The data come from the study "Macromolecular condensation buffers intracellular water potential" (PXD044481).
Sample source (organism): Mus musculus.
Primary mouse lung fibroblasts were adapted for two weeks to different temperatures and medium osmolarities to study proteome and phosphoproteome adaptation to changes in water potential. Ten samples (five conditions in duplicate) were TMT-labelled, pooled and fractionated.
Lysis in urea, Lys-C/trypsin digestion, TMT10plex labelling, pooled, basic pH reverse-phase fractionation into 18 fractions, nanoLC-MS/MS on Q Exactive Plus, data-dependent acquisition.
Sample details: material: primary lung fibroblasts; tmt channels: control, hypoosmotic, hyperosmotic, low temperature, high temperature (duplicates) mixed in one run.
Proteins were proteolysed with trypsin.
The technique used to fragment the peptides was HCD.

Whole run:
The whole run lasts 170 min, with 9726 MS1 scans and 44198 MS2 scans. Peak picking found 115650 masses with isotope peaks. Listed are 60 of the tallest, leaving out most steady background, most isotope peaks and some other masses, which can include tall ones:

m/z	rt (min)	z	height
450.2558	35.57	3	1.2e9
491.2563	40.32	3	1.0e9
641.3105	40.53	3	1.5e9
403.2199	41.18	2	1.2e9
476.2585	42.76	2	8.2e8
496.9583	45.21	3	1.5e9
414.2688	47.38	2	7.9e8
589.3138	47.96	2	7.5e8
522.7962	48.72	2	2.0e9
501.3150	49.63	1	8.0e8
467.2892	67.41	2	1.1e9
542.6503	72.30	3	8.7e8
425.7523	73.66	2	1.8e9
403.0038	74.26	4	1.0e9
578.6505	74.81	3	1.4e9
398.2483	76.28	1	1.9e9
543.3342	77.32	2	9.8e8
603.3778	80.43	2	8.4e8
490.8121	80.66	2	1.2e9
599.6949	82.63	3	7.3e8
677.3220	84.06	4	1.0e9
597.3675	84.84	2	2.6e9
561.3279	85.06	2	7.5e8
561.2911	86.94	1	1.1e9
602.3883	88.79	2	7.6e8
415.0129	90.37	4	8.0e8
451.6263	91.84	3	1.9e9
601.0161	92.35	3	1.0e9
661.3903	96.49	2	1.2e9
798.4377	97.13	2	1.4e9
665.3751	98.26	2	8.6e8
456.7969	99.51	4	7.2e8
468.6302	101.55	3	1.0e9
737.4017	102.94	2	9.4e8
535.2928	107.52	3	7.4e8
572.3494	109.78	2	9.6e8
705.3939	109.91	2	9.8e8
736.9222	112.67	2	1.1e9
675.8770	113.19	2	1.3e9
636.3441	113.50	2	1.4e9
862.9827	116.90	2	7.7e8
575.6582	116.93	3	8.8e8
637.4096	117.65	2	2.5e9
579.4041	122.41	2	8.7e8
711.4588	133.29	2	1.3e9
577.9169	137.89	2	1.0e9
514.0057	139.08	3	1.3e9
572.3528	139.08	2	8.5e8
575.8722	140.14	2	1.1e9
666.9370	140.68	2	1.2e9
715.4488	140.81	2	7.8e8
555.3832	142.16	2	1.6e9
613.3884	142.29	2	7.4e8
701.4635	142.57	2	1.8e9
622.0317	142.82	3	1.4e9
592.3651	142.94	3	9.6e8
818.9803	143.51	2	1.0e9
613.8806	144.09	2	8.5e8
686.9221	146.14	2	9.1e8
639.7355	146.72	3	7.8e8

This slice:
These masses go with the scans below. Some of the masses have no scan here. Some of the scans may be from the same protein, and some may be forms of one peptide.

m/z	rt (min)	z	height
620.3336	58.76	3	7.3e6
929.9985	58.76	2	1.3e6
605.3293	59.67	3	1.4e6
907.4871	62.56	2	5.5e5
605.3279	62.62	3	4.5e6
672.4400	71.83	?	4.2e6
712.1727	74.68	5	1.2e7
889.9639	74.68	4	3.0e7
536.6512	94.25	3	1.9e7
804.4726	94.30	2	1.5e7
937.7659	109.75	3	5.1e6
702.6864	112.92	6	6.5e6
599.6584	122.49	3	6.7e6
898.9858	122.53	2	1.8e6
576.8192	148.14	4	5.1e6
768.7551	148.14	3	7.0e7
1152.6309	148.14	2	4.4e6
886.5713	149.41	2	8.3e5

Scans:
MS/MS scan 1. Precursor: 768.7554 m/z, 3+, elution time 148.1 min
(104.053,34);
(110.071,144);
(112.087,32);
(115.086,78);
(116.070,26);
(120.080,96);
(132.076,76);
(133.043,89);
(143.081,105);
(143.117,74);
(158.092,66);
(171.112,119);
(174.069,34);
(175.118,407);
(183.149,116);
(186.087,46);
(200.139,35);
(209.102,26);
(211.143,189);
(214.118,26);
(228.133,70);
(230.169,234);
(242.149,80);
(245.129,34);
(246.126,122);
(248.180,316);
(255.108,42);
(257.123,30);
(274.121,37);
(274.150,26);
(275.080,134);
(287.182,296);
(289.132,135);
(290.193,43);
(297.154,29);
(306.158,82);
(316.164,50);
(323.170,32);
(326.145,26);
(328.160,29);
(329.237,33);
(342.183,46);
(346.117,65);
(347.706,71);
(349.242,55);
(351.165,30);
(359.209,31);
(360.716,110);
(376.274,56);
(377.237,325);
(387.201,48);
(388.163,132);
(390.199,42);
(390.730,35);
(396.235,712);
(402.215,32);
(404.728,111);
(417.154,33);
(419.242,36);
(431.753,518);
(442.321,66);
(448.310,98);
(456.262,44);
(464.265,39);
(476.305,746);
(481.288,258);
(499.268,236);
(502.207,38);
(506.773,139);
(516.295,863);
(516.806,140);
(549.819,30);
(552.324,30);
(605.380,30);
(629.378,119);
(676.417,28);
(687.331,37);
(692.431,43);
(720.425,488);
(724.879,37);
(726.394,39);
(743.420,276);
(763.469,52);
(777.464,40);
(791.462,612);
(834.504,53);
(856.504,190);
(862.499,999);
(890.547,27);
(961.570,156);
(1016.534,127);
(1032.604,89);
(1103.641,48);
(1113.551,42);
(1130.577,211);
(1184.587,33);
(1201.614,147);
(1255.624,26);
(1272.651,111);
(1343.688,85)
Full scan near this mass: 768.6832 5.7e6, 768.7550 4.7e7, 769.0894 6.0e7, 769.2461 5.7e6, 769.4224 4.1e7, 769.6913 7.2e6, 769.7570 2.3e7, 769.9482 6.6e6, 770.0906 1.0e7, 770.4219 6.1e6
Peak identities: 862.499 (b6) | 516.295 (y4) | 476.305 (b2) | 791.462 (b5) | 720.425 (b4) | 175.118 (y1) | 377.237 (b1) | 743.420 (y6) | 499.268 (y4-NH3) | 230.169 (tag ion) | 1130.577 (y9) | 856.504 (y7) | 211.143 (int IP) | 961.570 (b7) | 1201.614 (y10) | 289.132 (y2-NH3) | 275.080 (int NC[+57.0215]) | 388.163 (int NC[+57.0215]I) | 1016.534 (y8) | 246.126 (int C[+57.0215]I-CO) | 171.112 (int AV) | 629.378 (y5) | 183.149 (int IP-CO) | 1272.651 (y11) | 143.081 (int AA) | 448.310 (a2) | 120.080 (immonium F) | 133.043 (immonium C(cam)) | 1032.604 (b8) | 1343.688 (y12) | 306.158 (y2) | 242.149 (int AAV) | 115.086 (int AA-CO) | 143.117 (int AV-CO) | 228.133 (int IN) | 158.092 (y1-NH3) | 346.117 (int ANC[+57.0215]) | 349.242 (a1) | 834.504 (a6) | 763.469 (a5) | 316.164 (int PFA) | 387.201 (int PFAA) | 1103.641 (b9) | 342.183 (int PLM) | 186.087 (int AN) | 692.431 (a4) | 1113.551 (y9-NH3) | 726.394 (y6-NH3) | 502.207 (int NC[+57.0215]IN) | 274.121 (int C[+57.0215]I) | 419.242 (y3) | 200.139 (int IN-CO) | 245.129 (int PF) | 104.053 (immonium M) | 1184.587 (y10-NH3) | 417.154 (int AANC[+57.0215]) | 112.087 (immonium R-NH3) | 402.215 (y3-NH3) | 257.123 (int AAN) | 328.160 (int AAAN) | 214.118 (int AAA) | 1255.624 (y11-NH3)
Match: [+229.1629]-FVPFAAVAAANC[+57.0215]INIPLMR
Certainty: 0.99
Source protein: Sideroflexin-3 (Sfxn3, Q91V61) (or a close relative)

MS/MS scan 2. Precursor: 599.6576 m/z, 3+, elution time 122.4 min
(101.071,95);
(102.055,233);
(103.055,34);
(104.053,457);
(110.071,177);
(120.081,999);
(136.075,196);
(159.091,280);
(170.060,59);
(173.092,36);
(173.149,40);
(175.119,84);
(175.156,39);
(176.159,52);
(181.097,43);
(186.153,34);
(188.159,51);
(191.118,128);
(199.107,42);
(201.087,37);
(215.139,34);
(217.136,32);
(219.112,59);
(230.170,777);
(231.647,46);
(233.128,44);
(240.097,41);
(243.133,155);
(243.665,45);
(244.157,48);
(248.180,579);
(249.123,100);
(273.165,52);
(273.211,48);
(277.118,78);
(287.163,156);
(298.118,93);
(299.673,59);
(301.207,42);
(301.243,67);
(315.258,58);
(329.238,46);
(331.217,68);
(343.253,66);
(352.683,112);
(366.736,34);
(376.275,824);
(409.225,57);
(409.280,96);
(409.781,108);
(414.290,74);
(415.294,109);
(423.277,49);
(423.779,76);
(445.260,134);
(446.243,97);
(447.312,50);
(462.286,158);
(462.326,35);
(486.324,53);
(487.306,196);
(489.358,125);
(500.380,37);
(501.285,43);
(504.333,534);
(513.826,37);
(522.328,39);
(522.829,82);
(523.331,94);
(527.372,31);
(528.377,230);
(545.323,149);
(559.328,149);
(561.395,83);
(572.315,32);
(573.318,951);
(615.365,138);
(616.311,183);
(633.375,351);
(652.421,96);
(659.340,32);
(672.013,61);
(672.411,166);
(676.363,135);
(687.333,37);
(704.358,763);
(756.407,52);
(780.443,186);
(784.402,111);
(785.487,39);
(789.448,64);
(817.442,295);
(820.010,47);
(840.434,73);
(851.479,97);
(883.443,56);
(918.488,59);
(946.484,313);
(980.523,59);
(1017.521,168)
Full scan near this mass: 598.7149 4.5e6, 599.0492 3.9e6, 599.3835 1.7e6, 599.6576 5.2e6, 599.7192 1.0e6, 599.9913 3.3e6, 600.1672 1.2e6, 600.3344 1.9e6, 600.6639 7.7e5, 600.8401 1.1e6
Peak identities: 120.081 (immonium F) | 573.318 (b3) | 376.275 (y1) | 230.170 (tag ion) | 704.358 (b4) | 504.333 (y2) | 104.053 (immonium M) | 633.375 (y3) | 946.484 (b6) | 817.442 (b5) | 102.055 (immonium E) | 487.306 (y2-NH3) | 780.443 (y4) | 1017.521 (b7) | 243.133 (int LE) | 545.323 (a3) | 615.365 (y3-H2O) | 676.363 (a4) | 445.260 (b2) | 191.118 (int AF-CO) | 249.123 (int FE-CO) | 851.479 (y5) | 101.071 (immonium Q) | 277.118 (int FE) | 331.217 (b1) | 789.448 (a5) | 219.112 (int AF) | 980.523 (y6) | 918.488 (a6) | 486.324 (y2-H2O) | 244.157 (y2-NH3++) | 201.087 (int EA) | 687.333 (b4-NH3) | 173.092 (int EA-CO) | 215.139 (int LE-CO)
Match: [+229.1629]-TNQMLEAFEQK[+229.1629]
Certainty: 0.99
Source protein: N-acetylneuraminate lyase (Npl, Q9DCJ9)

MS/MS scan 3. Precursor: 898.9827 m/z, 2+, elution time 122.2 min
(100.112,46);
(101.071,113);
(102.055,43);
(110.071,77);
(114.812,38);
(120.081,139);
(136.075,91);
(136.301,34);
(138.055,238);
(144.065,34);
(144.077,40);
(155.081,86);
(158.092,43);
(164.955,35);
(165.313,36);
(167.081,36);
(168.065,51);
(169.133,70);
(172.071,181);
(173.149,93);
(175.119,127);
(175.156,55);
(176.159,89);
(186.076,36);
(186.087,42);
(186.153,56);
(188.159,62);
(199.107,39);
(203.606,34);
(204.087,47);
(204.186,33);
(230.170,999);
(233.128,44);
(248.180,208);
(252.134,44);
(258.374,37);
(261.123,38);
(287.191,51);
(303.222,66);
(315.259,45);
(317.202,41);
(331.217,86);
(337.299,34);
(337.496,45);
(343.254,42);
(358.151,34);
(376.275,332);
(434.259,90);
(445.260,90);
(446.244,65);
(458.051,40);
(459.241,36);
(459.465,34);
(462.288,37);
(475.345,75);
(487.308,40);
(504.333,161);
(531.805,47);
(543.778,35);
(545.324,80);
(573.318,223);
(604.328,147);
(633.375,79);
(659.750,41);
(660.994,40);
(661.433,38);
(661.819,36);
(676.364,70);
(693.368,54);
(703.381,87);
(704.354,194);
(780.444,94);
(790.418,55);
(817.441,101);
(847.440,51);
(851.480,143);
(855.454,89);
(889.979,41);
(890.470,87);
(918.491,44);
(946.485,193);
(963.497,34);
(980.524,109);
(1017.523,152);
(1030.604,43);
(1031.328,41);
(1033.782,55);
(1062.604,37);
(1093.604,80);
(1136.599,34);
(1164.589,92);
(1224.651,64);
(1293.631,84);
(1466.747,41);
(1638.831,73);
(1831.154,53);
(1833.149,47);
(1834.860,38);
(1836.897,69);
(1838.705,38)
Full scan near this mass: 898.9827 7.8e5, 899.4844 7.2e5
The same neutral mass as scan 2, at another charge and at about the same time. The peaks in common include that scan's b6, b7, y1, y2, y3, y4, y5 and y6.
Peak identities: 230.170 (tag ion) | 376.275 (y1) | 573.318 (b3) | 704.354 (b4) | 946.485 (b6) | 504.333 (y2) | 1017.523 (b7) | 851.480 (y5) | 120.081 (immonium F) | 101.071 (immonium Q) | 980.524 (y6) | 817.441 (b5) | 780.444 (y4) | 1164.589 (b8) | 445.260 (b2) | 890.470 (prec-NH3++) | 331.217 (b1) | 1293.631 (b9) | 1093.604 (y7) | 545.324 (a3) | 633.375 (y3) | 676.364 (a4) | 303.222 (a1) | 1224.651 (y8) | 918.491 (a6) | 102.055 (immonium E) | 889.979 (prec-H2O++) | 1466.747 (y10) | 487.308 (y2-NH3) | 963.497 (y6-NH3) | 1136.599 (a8)
Match: [+229.1629]-TNQMLEAFEQK[+229.1629]
Certainty: 0.99
Source protein: N-acetylneuraminate lyase (Npl, Q9DCJ9)

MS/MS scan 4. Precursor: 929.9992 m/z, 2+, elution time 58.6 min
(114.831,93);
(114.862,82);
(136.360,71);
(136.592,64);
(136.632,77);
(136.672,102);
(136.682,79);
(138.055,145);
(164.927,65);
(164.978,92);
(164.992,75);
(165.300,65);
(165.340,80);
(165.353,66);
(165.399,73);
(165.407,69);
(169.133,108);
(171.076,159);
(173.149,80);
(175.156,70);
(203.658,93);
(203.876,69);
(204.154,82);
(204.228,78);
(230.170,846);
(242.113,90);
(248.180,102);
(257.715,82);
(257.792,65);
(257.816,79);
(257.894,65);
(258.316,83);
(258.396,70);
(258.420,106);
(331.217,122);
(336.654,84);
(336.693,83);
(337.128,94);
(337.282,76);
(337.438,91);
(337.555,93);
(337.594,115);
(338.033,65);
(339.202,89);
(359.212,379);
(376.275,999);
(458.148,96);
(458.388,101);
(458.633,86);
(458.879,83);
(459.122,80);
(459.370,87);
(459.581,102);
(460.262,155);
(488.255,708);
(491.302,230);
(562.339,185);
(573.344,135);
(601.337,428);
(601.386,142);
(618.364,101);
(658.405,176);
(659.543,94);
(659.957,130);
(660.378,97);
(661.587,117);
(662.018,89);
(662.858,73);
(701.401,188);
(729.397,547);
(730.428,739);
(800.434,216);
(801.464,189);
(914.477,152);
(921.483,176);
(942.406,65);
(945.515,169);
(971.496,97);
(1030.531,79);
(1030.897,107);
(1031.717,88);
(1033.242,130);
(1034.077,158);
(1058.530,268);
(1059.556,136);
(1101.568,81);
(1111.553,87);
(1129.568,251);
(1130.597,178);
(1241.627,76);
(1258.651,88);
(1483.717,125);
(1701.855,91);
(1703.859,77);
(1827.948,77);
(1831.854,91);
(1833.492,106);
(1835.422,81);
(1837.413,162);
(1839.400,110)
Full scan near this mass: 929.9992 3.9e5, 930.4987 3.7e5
Peak identities: 376.275 (y1) | 230.170 (tag ion) | 730.428 (y5) | 488.255 (b2) | 729.397 (b4) | 601.337 (b3) | 359.212 (b1) | 1058.530 (b8) | 1129.568 (b9) | 491.302 (y2) | 800.434 (b5) | 801.464 (y6) | 701.401 (a4) | 562.339 (y3) | 1130.597 (y10) | 921.483 (prec-NH3++) | 945.515 (y8) | 460.262 (a2) | 914.477 (b6) | 1059.556 (y9) | 573.344 (a3) | 1483.717 (b13) | 331.217 (a1) | 971.496 (b7) | 1258.651 (y11) | 1111.553 (b9-H2O) | 1101.568 (a9) | 1030.531 (a8) | 1241.627 (y11-NH3)
Match: [+229.1629]-EELQANGSAPAADK[+229.1629]
Certainty: 0.99
Source protein: Myristoylated alanine-rich C-kinase substrate (Marcks, P26645)

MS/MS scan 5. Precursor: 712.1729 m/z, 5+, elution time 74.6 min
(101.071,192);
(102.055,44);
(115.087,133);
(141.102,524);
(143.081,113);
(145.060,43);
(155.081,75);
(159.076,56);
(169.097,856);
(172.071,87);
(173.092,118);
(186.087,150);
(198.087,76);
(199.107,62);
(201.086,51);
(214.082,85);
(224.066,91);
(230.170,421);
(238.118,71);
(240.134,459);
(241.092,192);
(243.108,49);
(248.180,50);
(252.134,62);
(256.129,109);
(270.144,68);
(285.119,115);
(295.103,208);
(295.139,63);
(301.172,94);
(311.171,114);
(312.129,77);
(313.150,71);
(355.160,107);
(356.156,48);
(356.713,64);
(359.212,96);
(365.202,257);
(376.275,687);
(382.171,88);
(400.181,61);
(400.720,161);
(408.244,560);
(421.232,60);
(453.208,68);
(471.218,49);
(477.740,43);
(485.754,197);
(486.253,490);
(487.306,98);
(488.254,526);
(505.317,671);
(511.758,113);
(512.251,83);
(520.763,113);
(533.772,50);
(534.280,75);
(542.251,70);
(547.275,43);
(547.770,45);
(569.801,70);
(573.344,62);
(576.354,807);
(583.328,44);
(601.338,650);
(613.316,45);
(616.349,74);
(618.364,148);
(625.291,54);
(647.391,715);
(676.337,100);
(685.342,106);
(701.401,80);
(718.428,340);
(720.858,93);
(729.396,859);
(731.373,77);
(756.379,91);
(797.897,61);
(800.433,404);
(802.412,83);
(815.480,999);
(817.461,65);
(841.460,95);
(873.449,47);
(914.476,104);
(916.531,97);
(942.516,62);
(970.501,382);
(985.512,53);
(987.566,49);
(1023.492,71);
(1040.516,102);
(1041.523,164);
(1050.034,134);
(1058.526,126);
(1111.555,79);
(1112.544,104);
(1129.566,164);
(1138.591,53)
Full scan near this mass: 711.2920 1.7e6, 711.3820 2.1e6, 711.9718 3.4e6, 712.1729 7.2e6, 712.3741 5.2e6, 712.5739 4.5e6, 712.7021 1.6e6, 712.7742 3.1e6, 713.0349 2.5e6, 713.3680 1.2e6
Peak identities: 815.480 (y6) | 729.396 (b4) | 169.097 (int AP) | 576.354 (y3) | 647.391 (y4) | 376.275 (y1) | 505.317 (y2) | 601.338 (b3) | 408.244 (y6++) | 488.254 (b2) | 141.102 (int AP-CO) | 240.134 (int APA) | 230.170 (tag ion) | 800.433 (b5) | 718.428 (y5) | 101.071 (immonium Q) | 1041.523 (b8-H2O isotope) | 1129.566 (b9) | 186.087 (int AN) | 1050.034 (b16++) | 115.087 (int AA-CO) | 1058.526 (b8) | 173.092 (int AT) | 311.171 (int APAA) | 143.081 (int AA) | 256.129 (int SAP) | 355.160 (int PAAD) | 914.476 (b6) | 1112.544 (b9-NH3) | 1040.516 (b8-H2O) | 487.306 (y2-H2O) | 916.531 (y7) | 359.212 (b1) | 841.460 (int PAADK[+229.1629]E) | 172.071 (int NG) | 701.401 (y5-NH3) | 1111.555 (b9-H2O) | 731.373 (int DK[+229.1629]EE) | 155.081 (int AT-H2O) | 616.349 (int K[+229.1629]EE) | 313.150 (int GSAP) | 238.118 (int SAP-H2O) | 270.144 (int ATP) | 199.107 (int TP) | 252.134 (int ATP-H2O) | 573.344 (a3) | 400.181 (int PASGS) | 159.076 (int SA) | 985.512 (b15++) | 201.086 (int AE) | 987.566 (y8) | 243.108 (int ANG) | 471.218 (int PASGSA) | 102.055 (immonium E) | 583.328 (b3-H2O) | 145.060 (int GS)
Match: [+229.1629]-EELQANGSAPAADK[+229.1629]EEPASGSAATPAAAEK[+229.1629] at M+1
Certainty: 0.99
Source protein: Myristoylated alanine-rich C-kinase substrate (Marcks, P26645)

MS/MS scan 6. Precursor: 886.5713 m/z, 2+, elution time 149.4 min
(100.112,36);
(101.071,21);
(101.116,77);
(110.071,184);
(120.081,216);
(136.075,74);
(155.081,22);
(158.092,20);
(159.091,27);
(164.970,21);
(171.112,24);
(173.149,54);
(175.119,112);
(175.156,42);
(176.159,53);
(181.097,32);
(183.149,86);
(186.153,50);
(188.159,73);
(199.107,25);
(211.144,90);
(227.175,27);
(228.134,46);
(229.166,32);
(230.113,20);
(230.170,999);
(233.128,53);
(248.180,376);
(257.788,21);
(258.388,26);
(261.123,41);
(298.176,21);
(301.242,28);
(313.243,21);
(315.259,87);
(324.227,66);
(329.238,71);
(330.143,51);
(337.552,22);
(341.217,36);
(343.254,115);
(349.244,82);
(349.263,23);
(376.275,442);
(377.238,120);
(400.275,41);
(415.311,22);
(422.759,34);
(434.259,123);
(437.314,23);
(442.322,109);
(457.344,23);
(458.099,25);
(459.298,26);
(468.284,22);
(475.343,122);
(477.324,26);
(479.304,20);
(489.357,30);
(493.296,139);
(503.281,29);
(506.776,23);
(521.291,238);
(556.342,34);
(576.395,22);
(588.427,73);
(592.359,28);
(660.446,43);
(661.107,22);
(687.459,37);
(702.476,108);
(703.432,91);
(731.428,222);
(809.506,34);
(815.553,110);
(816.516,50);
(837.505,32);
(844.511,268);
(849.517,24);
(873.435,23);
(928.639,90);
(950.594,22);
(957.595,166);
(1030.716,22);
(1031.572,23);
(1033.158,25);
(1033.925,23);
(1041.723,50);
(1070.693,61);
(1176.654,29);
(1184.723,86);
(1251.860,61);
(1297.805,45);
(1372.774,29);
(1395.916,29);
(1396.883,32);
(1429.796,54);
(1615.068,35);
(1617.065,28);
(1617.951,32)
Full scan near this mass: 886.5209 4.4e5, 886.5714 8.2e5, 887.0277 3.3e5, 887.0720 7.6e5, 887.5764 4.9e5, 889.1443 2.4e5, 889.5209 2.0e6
Peak identities: 230.170 (tag ion) | 376.275 (y1) | 844.511 (b6) | 521.291 (b3) | 731.428 (b5) | 120.081 (immonium F) | 957.595 (b7) | 493.296 (a3) | 434.259 (b2) | 475.343 (y2) | 377.238 (b1) | 815.553 (y5) | 702.476 (y4) | 703.432 (a5) | 928.639 (y6) | 1184.723 (b9) | 349.244 (a1) | 588.427 (y3) | 324.227 (int PII) | 1251.860 (y9) | 1041.723 (y7) | 816.516 (a6) | 1297.805 (b10) | 341.217 (int ILN) | 1396.883 (b11) | 503.281 (b3-H2O) | 1395.916 (y11) | 437.314 (int PIII) | 298.176 (int SPI)
Match: [+229.1629]-FGSPIIILNLVK[+229.1629]
Certainty: 0.99
Source protein: Polyphosphoinositide phosphatase (Fig4, Q91WF7)
Further peaks fit a co-eluting peptide: [+229.1629]-LGPVGGVFNLAMVLR/2 at m/z 886.52, with 175.119 (y1) | 400.275 (b2) | 809.506 (b7) | 1176.654 (y11) | 1372.774 (y13) | 1429.796 (y14)

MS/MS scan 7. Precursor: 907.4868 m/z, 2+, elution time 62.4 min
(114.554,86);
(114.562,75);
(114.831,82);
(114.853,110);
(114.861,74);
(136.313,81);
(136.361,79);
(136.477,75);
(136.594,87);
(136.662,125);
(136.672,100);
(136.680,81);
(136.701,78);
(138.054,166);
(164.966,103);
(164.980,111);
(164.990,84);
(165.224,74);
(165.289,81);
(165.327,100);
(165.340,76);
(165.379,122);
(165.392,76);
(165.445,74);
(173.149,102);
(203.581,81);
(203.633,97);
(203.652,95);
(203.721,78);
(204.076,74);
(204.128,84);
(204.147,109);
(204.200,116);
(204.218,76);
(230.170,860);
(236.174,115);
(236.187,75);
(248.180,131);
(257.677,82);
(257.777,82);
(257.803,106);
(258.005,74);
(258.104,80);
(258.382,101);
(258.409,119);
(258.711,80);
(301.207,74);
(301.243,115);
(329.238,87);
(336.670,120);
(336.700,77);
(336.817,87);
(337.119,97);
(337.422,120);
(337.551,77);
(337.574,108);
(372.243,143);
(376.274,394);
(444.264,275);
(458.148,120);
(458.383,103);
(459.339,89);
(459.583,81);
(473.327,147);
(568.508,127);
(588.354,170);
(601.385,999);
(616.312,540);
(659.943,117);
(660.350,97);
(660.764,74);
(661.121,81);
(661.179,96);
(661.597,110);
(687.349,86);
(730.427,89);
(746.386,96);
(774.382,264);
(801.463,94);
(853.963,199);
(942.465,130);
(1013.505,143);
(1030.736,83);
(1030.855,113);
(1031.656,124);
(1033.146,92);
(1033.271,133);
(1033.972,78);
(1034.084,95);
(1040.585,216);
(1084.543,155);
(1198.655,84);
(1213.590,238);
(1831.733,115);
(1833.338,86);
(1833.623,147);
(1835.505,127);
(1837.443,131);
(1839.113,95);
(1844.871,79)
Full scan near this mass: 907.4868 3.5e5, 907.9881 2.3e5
Peak identities: 601.385 (y4) | 230.170 (tag ion) | 616.312 (b4) | 376.274 (y1) | 444.264 (b2) | 774.382 (b6) | 1213.590 (b11) | 1040.585 (y9) | 1084.543 (b10) | 1013.505 (b9) | 942.465 (b8) | 301.243 (a1) | 746.386 (a6) | 801.463 (y6) | 730.427 (y5) | 329.238 (b1) | 687.349 (b5) | 1198.655 (y11)
Match: [+229.1629]-VN[+0.9840]GDASPAAAEPGAK[+229.1629]
Certainty: 0.99
Source protein: Myristoylated alanine-rich C-kinase substrate (Marcks, P26645)

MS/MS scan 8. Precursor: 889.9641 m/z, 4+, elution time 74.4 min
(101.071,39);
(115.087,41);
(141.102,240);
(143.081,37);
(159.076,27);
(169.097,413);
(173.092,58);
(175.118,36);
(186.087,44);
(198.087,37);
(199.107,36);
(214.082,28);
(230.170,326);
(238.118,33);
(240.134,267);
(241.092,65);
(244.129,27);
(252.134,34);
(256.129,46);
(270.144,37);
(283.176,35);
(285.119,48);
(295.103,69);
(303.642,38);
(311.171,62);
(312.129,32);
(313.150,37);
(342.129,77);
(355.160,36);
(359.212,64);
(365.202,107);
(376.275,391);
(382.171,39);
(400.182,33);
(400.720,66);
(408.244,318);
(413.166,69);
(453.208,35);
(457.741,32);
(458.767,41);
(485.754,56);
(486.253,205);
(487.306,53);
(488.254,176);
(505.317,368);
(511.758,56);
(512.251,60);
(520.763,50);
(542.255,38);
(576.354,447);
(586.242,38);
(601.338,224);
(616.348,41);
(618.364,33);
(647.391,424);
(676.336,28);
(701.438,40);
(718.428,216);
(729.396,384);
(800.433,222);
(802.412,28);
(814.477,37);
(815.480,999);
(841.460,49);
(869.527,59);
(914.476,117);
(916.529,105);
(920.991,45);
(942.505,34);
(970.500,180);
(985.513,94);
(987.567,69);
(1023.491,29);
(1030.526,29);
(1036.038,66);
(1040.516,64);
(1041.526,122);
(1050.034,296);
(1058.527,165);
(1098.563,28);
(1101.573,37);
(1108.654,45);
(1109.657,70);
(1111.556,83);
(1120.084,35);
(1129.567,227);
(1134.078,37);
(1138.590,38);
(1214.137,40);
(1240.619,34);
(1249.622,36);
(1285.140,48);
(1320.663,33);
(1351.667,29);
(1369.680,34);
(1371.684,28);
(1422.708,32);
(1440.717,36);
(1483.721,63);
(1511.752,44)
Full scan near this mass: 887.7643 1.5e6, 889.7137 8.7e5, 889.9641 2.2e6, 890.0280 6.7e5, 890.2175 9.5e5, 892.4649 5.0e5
Peak identities: 815.480 (y6) | 576.354 (y3) | 647.391 (y4) | 169.097 (int AP) | 376.275 (y1) | 729.396 (b4) | 505.317 (y2) | 230.170 (tag ion) | 408.244 (y6++) | 1050.034 (b16++) | 240.134 (int APA) | 141.102 (int AP-CO) | 1129.567 (b9) | 601.338 (b3) | 800.433 (b5) | 718.428 (y5) | 488.254 (b2) | 1058.527 (b8) | 1041.526 (b8-H2O isotope) | 914.476 (b6) | 916.529 (y7) | 985.513 (b15++) | 1111.556 (b9-H2O) | 987.567 (y8) | 1040.516 (b8-H2O) | 359.212 (b1) | 1483.721 (b13) | 311.171 (int APAA) | 173.092 (int AT) | 487.306 (y2-H2O) | 841.460 (int PAADK[+229.1629]E) | 1285.140 (b22++) | 256.129 (int SAP) | 920.991 (b14++) | 186.087 (int AN) | 458.767 (y7++) | 115.087 (int AA-CO) | 616.348 (int K[+229.1629]EE) | 1214.137 (y21++) | 101.071 (immonium Q) | 1134.078 (b18++) | 143.081 (int AA) | 270.144 (int ATP) | 313.150 (int GSAP) | 1101.573 (a9) | 355.160 (int PAAD) | 199.107 (int TP) | 1249.622 (b21++) | 252.134 (int ATP-H2O) | 1240.619 (b21-H2O++) | 400.182 (int PASGS) | 1320.663 (b23++) | 238.118 (int SAP-H2O) | 1351.667 (b12-NH3) | 1098.563 (b17++) | 244.129 (int AAT) | 159.076 (int SA)
Match: [+229.1629]-EELQANGSAPAADK[+229.1629]EEPASGSAATPAAAEK[+229.1629] at M+1
Certainty: 0.99
Source protein: Myristoylated alanine-rich C-kinase substrate (Marcks, P26645)

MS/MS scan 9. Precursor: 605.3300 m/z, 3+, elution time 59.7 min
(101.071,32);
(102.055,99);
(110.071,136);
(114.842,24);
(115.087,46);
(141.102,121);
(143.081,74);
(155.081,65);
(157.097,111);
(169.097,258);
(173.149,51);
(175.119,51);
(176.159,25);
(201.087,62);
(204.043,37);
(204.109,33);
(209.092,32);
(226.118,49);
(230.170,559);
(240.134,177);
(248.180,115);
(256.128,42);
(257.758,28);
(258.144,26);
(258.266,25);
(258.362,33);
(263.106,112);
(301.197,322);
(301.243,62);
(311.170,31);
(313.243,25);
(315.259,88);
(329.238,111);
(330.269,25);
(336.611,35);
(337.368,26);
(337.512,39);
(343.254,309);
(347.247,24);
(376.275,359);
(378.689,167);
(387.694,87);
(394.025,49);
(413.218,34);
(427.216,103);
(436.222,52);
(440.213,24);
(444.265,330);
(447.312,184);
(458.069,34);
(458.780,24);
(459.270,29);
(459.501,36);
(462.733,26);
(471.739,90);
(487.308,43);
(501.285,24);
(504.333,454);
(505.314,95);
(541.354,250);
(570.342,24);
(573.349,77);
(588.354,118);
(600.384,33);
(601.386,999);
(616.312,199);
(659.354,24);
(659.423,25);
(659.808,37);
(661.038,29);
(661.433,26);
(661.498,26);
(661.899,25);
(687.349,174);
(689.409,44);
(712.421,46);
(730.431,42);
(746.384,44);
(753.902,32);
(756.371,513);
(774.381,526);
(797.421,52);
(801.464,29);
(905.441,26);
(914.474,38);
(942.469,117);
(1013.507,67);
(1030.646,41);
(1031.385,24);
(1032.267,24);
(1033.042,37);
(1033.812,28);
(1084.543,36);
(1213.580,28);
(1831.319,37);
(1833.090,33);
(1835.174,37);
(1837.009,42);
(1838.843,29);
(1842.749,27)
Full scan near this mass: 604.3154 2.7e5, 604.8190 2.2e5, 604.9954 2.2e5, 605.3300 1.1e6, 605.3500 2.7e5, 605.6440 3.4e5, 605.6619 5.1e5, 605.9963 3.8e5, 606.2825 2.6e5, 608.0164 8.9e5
Same neutral mass as scan 7, in a different charge state, but 3 min earlier. Shared peaks include that scan's b8, b9, b10, b11, y1, y4, y5 and y6.
Peak identities: 601.386 (y4) | 230.170 (tag ion) | 774.381 (b6) | 756.371 (b6-H2O) | 504.333 (y3) | 376.275 (y1) | 444.265 (b2) | 301.197 (y4++) | 169.097 (int PA) | 616.312 (b4) | 447.312 (y2) | 240.134 (int PAA) | 687.349 (b5) | 141.102 (int PA-CO) | 942.469 (b8) | 329.238 (b1) | 102.055 (immonium E) | 143.081 (int AA) | 1013.507 (b9) | 155.081 (int PG) | 201.087 (int AE) | 301.243 (a1) | 226.118 (int PGA) | 115.087 (int AA-CO) | 712.421 (y5-H2O) | 746.384 (a6) | 487.308 (y3-NH3) | 256.128 (int ASP) | 730.431 (y5) | 914.474 (a8) | 1084.543 (b10) | 311.170 (int PAAA) | 801.464 (y6) | 1213.580 (b11) | 440.213 (int PAAAE) | 659.354 (a5) | 501.285 (b3)
Match: [+229.1629]-VN[+0.9840]GDASPAAAEPGAK[+229.1629]
Certainty: 0.99
Source protein: Myristoylated alanine-rich C-kinase substrate (Marcks, P26645)

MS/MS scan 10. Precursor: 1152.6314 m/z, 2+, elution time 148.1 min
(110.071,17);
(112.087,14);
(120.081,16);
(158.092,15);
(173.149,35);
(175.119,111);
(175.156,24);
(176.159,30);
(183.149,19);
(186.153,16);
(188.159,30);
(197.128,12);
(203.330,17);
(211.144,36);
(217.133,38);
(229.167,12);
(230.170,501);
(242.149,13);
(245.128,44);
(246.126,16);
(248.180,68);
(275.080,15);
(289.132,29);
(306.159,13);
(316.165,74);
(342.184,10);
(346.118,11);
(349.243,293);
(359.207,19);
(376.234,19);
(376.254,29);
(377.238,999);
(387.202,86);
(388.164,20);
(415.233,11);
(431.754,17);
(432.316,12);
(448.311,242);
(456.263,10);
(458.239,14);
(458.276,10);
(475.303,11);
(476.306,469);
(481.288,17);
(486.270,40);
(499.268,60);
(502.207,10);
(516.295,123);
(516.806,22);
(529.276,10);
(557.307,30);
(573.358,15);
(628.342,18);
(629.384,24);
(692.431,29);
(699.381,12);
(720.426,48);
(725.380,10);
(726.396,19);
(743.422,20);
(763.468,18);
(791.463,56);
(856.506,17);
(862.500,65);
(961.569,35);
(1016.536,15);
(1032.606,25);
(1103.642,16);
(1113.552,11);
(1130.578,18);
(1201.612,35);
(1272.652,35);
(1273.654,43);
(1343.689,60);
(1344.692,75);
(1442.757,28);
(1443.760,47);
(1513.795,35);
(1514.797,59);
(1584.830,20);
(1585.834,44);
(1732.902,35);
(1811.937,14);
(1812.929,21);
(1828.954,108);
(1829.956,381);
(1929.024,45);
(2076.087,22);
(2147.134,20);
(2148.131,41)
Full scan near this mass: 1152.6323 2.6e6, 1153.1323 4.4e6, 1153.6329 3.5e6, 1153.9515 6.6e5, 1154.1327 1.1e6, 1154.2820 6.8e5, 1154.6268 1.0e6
The same neutral mass as scan 1, at another charge and at about the same time. The peaks in common include that scan's y5, y6, y7, y8, y9, y10, y11 and y12.
Peak identities: 377.238 (b1) | 230.170 (tag ion) | 476.306 (b2) | 349.243 (a1) | 448.311 (a2) | 516.295 (y4) | 175.119 (y1) | 1828.954 (y17) | 387.202 (int PFAA) | 1344.692 (y12 isotope) | 316.165 (int PFA) | 862.500 (b6) | 499.268 (y4-NH3) | 1343.689 (y12) | 1514.797 (y14 isotope) | 791.463 (b5) | 720.426 (b4) | 1443.760 (y13 isotope) | 245.128 (int PF) | 1273.654 (y11 isotope) | 486.270 (int PFAAV) | 217.133 (int PF-CO) | 211.144 (int IP) | 961.569 (b7) | 1201.612 (y10) | 1272.652 (y11) | 1513.795 (y14) | 557.307 (int PFAAVA) | 692.431 (a4) | 289.132 (y2-NH3) | 1442.757 (y13) | 1032.606 (b8) | 629.384 (y5) | 1812.929 (y17-NH3 isotope) | 1584.830 (y15) | 743.422 (y6) | 388.164 (int NC[+57.0215]I) | 183.149 (int IP-CO) | 726.396 (y6-NH3) | 1130.578 (y9) | 763.468 (a5) | 856.506 (y7) | 1103.642 (b9) | 120.081 (immonium F) | 1016.536 (y8) | 275.080 (int NC[+57.0215]) | 573.358 (b3) | 158.092 (y1-NH3) | 112.087 (immonium R-NH3) | 1811.937 (y17-NH3) | 306.159 (y2) | 242.149 (int AAV) | 197.128 (int VP) | 1113.552 (y9-NH3) | 415.233 (int VPFA) | 346.118 (int ANC[+57.0215]) | 342.184 (int PLM) | 502.207 (int NC[+57.0215]IN)
Match: [+229.1629]-FVPFAAVAAANC[+57.0215]INIPLMR
Certainty: 0.99
Source protein: Sideroflexin-3 (Sfxn3, Q91V61) (or a close relative)

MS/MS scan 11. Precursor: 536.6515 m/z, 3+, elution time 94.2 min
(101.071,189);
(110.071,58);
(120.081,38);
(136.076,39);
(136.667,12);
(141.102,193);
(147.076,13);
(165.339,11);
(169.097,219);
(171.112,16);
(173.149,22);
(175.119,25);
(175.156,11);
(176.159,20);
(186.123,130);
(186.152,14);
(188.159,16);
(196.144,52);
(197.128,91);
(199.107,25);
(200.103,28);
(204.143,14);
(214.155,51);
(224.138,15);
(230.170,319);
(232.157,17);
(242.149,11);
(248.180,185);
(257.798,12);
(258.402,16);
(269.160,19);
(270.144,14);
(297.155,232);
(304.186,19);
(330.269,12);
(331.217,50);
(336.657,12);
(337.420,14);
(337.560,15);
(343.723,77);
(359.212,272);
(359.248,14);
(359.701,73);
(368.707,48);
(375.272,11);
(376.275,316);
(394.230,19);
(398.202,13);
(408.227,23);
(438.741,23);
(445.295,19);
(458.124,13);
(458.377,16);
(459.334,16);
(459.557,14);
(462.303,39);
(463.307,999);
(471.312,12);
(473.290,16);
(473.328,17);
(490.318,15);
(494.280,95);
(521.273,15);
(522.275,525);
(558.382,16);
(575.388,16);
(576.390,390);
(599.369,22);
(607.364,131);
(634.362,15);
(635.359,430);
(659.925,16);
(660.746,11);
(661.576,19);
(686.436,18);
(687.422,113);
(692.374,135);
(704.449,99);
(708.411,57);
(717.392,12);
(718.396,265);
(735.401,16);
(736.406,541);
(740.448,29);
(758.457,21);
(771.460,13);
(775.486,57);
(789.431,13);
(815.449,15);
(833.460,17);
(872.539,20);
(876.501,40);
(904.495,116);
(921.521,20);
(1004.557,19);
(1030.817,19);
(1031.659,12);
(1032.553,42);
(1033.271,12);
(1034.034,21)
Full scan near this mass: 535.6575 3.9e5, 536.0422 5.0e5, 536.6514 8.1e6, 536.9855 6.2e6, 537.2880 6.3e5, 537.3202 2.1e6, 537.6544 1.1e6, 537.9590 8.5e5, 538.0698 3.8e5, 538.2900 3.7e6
Peak identities: 463.307 (y2) | 736.406 (b4) | 522.275 (b2) | 635.359 (b3) | 576.390 (y3) | 230.170 (tag ion) | 376.275 (y1) | 359.212 (b1) | 718.396 (b4-H2O) | 297.155 (int PAQ) | 169.097 (int PA) | 141.102 (int PA-CO) | 101.071 (immonium Q) | 607.364 (a3) | 904.495 (b6) | 687.422 (y4-NH3) | 704.449 (y4) | 494.280 (a2) | 343.723 (y4-H2O++) | 708.411 (a4) | 775.486 (y5) | 214.155 (int QI-CO) | 331.217 (a1) | 1032.553 (b7) | 876.501 (a6) | 136.076 (immonium Y) | 200.103 (int AQ) | 199.107 (int TP) | 758.457 (y5-NH3) | 872.539 (y6) | 445.295 (y2-H2O) | 1004.557 (a7) | 686.436 (y4-H2O) | 232.157 (y2++) | 833.460 (b5) | 171.112 (int TP-CO) | 558.382 (y3-H2O) | 815.449 (b5-H2O) | 270.144 (int TPA) | 359.248 (y1-NH3) | 398.202 (int TPAQ) | 242.149 (int QI)
Match: [+229.1629]-EYITPAQISK[+229.1629]
Certainty: 0.99
Source protein: E3 UFM1-protein ligase 1 (Ufl1, Q8CCJ3)

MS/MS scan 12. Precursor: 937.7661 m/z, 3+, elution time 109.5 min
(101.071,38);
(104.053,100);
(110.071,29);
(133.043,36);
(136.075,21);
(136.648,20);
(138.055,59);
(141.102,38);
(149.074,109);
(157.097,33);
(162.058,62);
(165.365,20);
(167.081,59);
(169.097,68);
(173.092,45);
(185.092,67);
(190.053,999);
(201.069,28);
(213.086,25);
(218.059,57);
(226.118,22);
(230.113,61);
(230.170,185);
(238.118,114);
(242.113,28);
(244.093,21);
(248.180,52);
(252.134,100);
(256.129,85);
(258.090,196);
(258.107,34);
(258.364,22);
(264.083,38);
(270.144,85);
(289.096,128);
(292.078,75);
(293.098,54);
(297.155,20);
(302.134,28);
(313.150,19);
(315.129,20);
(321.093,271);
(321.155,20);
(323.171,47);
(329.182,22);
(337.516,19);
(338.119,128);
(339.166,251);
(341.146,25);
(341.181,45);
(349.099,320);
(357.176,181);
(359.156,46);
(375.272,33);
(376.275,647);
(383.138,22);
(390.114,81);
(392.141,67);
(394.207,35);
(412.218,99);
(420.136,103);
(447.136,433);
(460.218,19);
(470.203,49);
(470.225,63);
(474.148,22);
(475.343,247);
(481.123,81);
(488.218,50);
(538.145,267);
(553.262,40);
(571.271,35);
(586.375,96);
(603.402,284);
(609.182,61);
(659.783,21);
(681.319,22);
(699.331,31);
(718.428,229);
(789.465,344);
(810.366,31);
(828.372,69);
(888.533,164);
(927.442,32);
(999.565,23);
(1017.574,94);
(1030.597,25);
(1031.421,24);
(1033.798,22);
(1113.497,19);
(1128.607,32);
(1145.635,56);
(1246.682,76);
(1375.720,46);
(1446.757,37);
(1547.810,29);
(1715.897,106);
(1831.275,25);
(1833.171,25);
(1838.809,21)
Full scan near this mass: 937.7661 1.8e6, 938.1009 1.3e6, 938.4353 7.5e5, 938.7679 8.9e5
Peak identities: 190.053 (b1) | 376.275 (y1) | 789.465 (y5) | 349.099 (int MC[+57.0215]G) | 603.402 (y3) | 321.093 (b2) | 538.145 (b4) | 339.166 (int QEV-H2O) | 475.343 (y2) | 718.428 (y4) | 230.170 (tag ion) | 357.176 (int QEV) | 888.533 (y6) | 289.096 (int C[+57.0215]GA) | 238.118 (int APS-H2O) | 1715.897 (y14) | 420.136 (int MC[+57.0215]GA) | 252.134 (int PAT-H2O) | 104.053 (immonium M) | 586.375 (y3-NH3) | 1017.574 (y7) | 256.129 (int APS) | 270.144 (int PAT) | 481.123 (b3) | 1246.682 (y9) | 292.078 (int MC[+57.0215]) | 169.097 (int AP) | 185.092 (int PS) | 470.225 (int PATAE) | 162.058 (a1) | 230.113 (int TQ) | 609.182 (b5) | 167.081 (int PS-H2O) | 218.059 (int C[+57.0215]G) | 1145.635 (y8) | 293.098 (a2) | 488.218 (int PSATM) | 1375.720 (y10) | 359.156 (int ETQ) | 173.092 (int AT) | 341.181 (int PATA) | 141.102 (int AP-CO) | 101.071 (immonium Q) | 264.083 (int MC[+57.0215]-CO) | 1446.757 (y11) | 133.043 (immonium C(cam)) | 571.271 (int PATAET) | 258.107 (int QE) | 157.097 (int PS-CO) | 1128.607 (y8-NH3) | 1547.810 (y12) | 302.134 (int TAE) | 341.146 (int ETQ-H2O) | 999.565 (y7-H2O) | 474.148 (b4-CH4SO) | 226.118 (int GAP) | 244.093 (int DQ) | 315.129 (int ADQ) | 313.150 (int GAPS)
Match: [+42.0106]-M[+15.9949]MC[+57.0215]GAPSATMPATAETQEVADQVK[+229.1629]
Certainty: 0.95
Other contenders: [+42.0106]-MM[+15.9949]C[+57.0215]GAPSATMPATAETQEVADQVK[+229.1629] (confidence 0.05)
Source protein: Cystatin-B (Cstb, Q62426)

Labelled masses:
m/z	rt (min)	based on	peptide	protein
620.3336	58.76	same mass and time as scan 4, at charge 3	[+229.1629]-EELQANGSAPAADK[+229.1629]	Marcks
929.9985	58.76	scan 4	[+229.1629]-EELQANGSAPAADK[+229.1629]	Marcks
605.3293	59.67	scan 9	[+229.1629]-VN[+0.9840]GDASPAAAEPGAK[+229.1629]	Marcks
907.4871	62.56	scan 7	[+229.1629]-VN[+0.9840]GDASPAAAEPGAK[+229.1629]	Marcks
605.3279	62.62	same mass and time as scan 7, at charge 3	[+229.1629]-VN[+0.9840]GDASPAAAEPGAK[+229.1629]	Marcks
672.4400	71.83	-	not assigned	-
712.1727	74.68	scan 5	[+229.1629]-EELQANGSAPAADK[+229.1629]EEPASGSAATPAAAEK[+229.1629] at M+1	Marcks
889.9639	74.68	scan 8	[+229.1629]-EELQANGSAPAADK[+229.1629]EEPASGSAATPAAAEK[+229.1629] at M+1	Marcks
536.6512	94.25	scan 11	[+229.1629]-EYITPAQISK[+229.1629]	Ufl1
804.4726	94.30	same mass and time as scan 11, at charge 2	[+229.1629]-EYITPAQISK[+229.1629]	Ufl1
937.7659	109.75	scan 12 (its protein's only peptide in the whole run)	[+42.0106]-M[+15.9949]MC[+57.0215]GAPSATMPATAETQEVADQVK[+229.1629] (site uncertain)	Cstb (rests on one peptide)
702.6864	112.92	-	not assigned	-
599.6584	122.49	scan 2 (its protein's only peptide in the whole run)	[+229.1629]-TNQMLEAFEQK[+229.1629]	Npl (rests on one peptide)
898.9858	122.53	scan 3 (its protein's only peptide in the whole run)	[+229.1629]-TNQMLEAFEQK[+229.1629]	Npl (rests on one peptide)
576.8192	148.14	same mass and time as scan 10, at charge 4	[+229.1629]-FVPFAAVAAANC[+57.0215]INIPLMR	Sfxn3 (or a close relative)
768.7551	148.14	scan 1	[+229.1629]-FVPFAAVAAANC[+57.0215]INIPLMR	Sfxn3 (or a close relative)
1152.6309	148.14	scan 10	[+229.1629]-FVPFAAVAAANC[+57.0215]INIPLMR	Sfxn3 (or a close relative)
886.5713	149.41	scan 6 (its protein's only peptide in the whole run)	[+229.1629]-FGSPIIILNLVK[+229.1629]	Fig4 (rests on one peptide)

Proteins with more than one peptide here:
- Scans 4, 5, 7, 8 and 9: 3 peptides of Myristoylated alanine-rich C-kinase substrate (Marcks, P26645). These scans cover residues 41-85 of its 309 residues.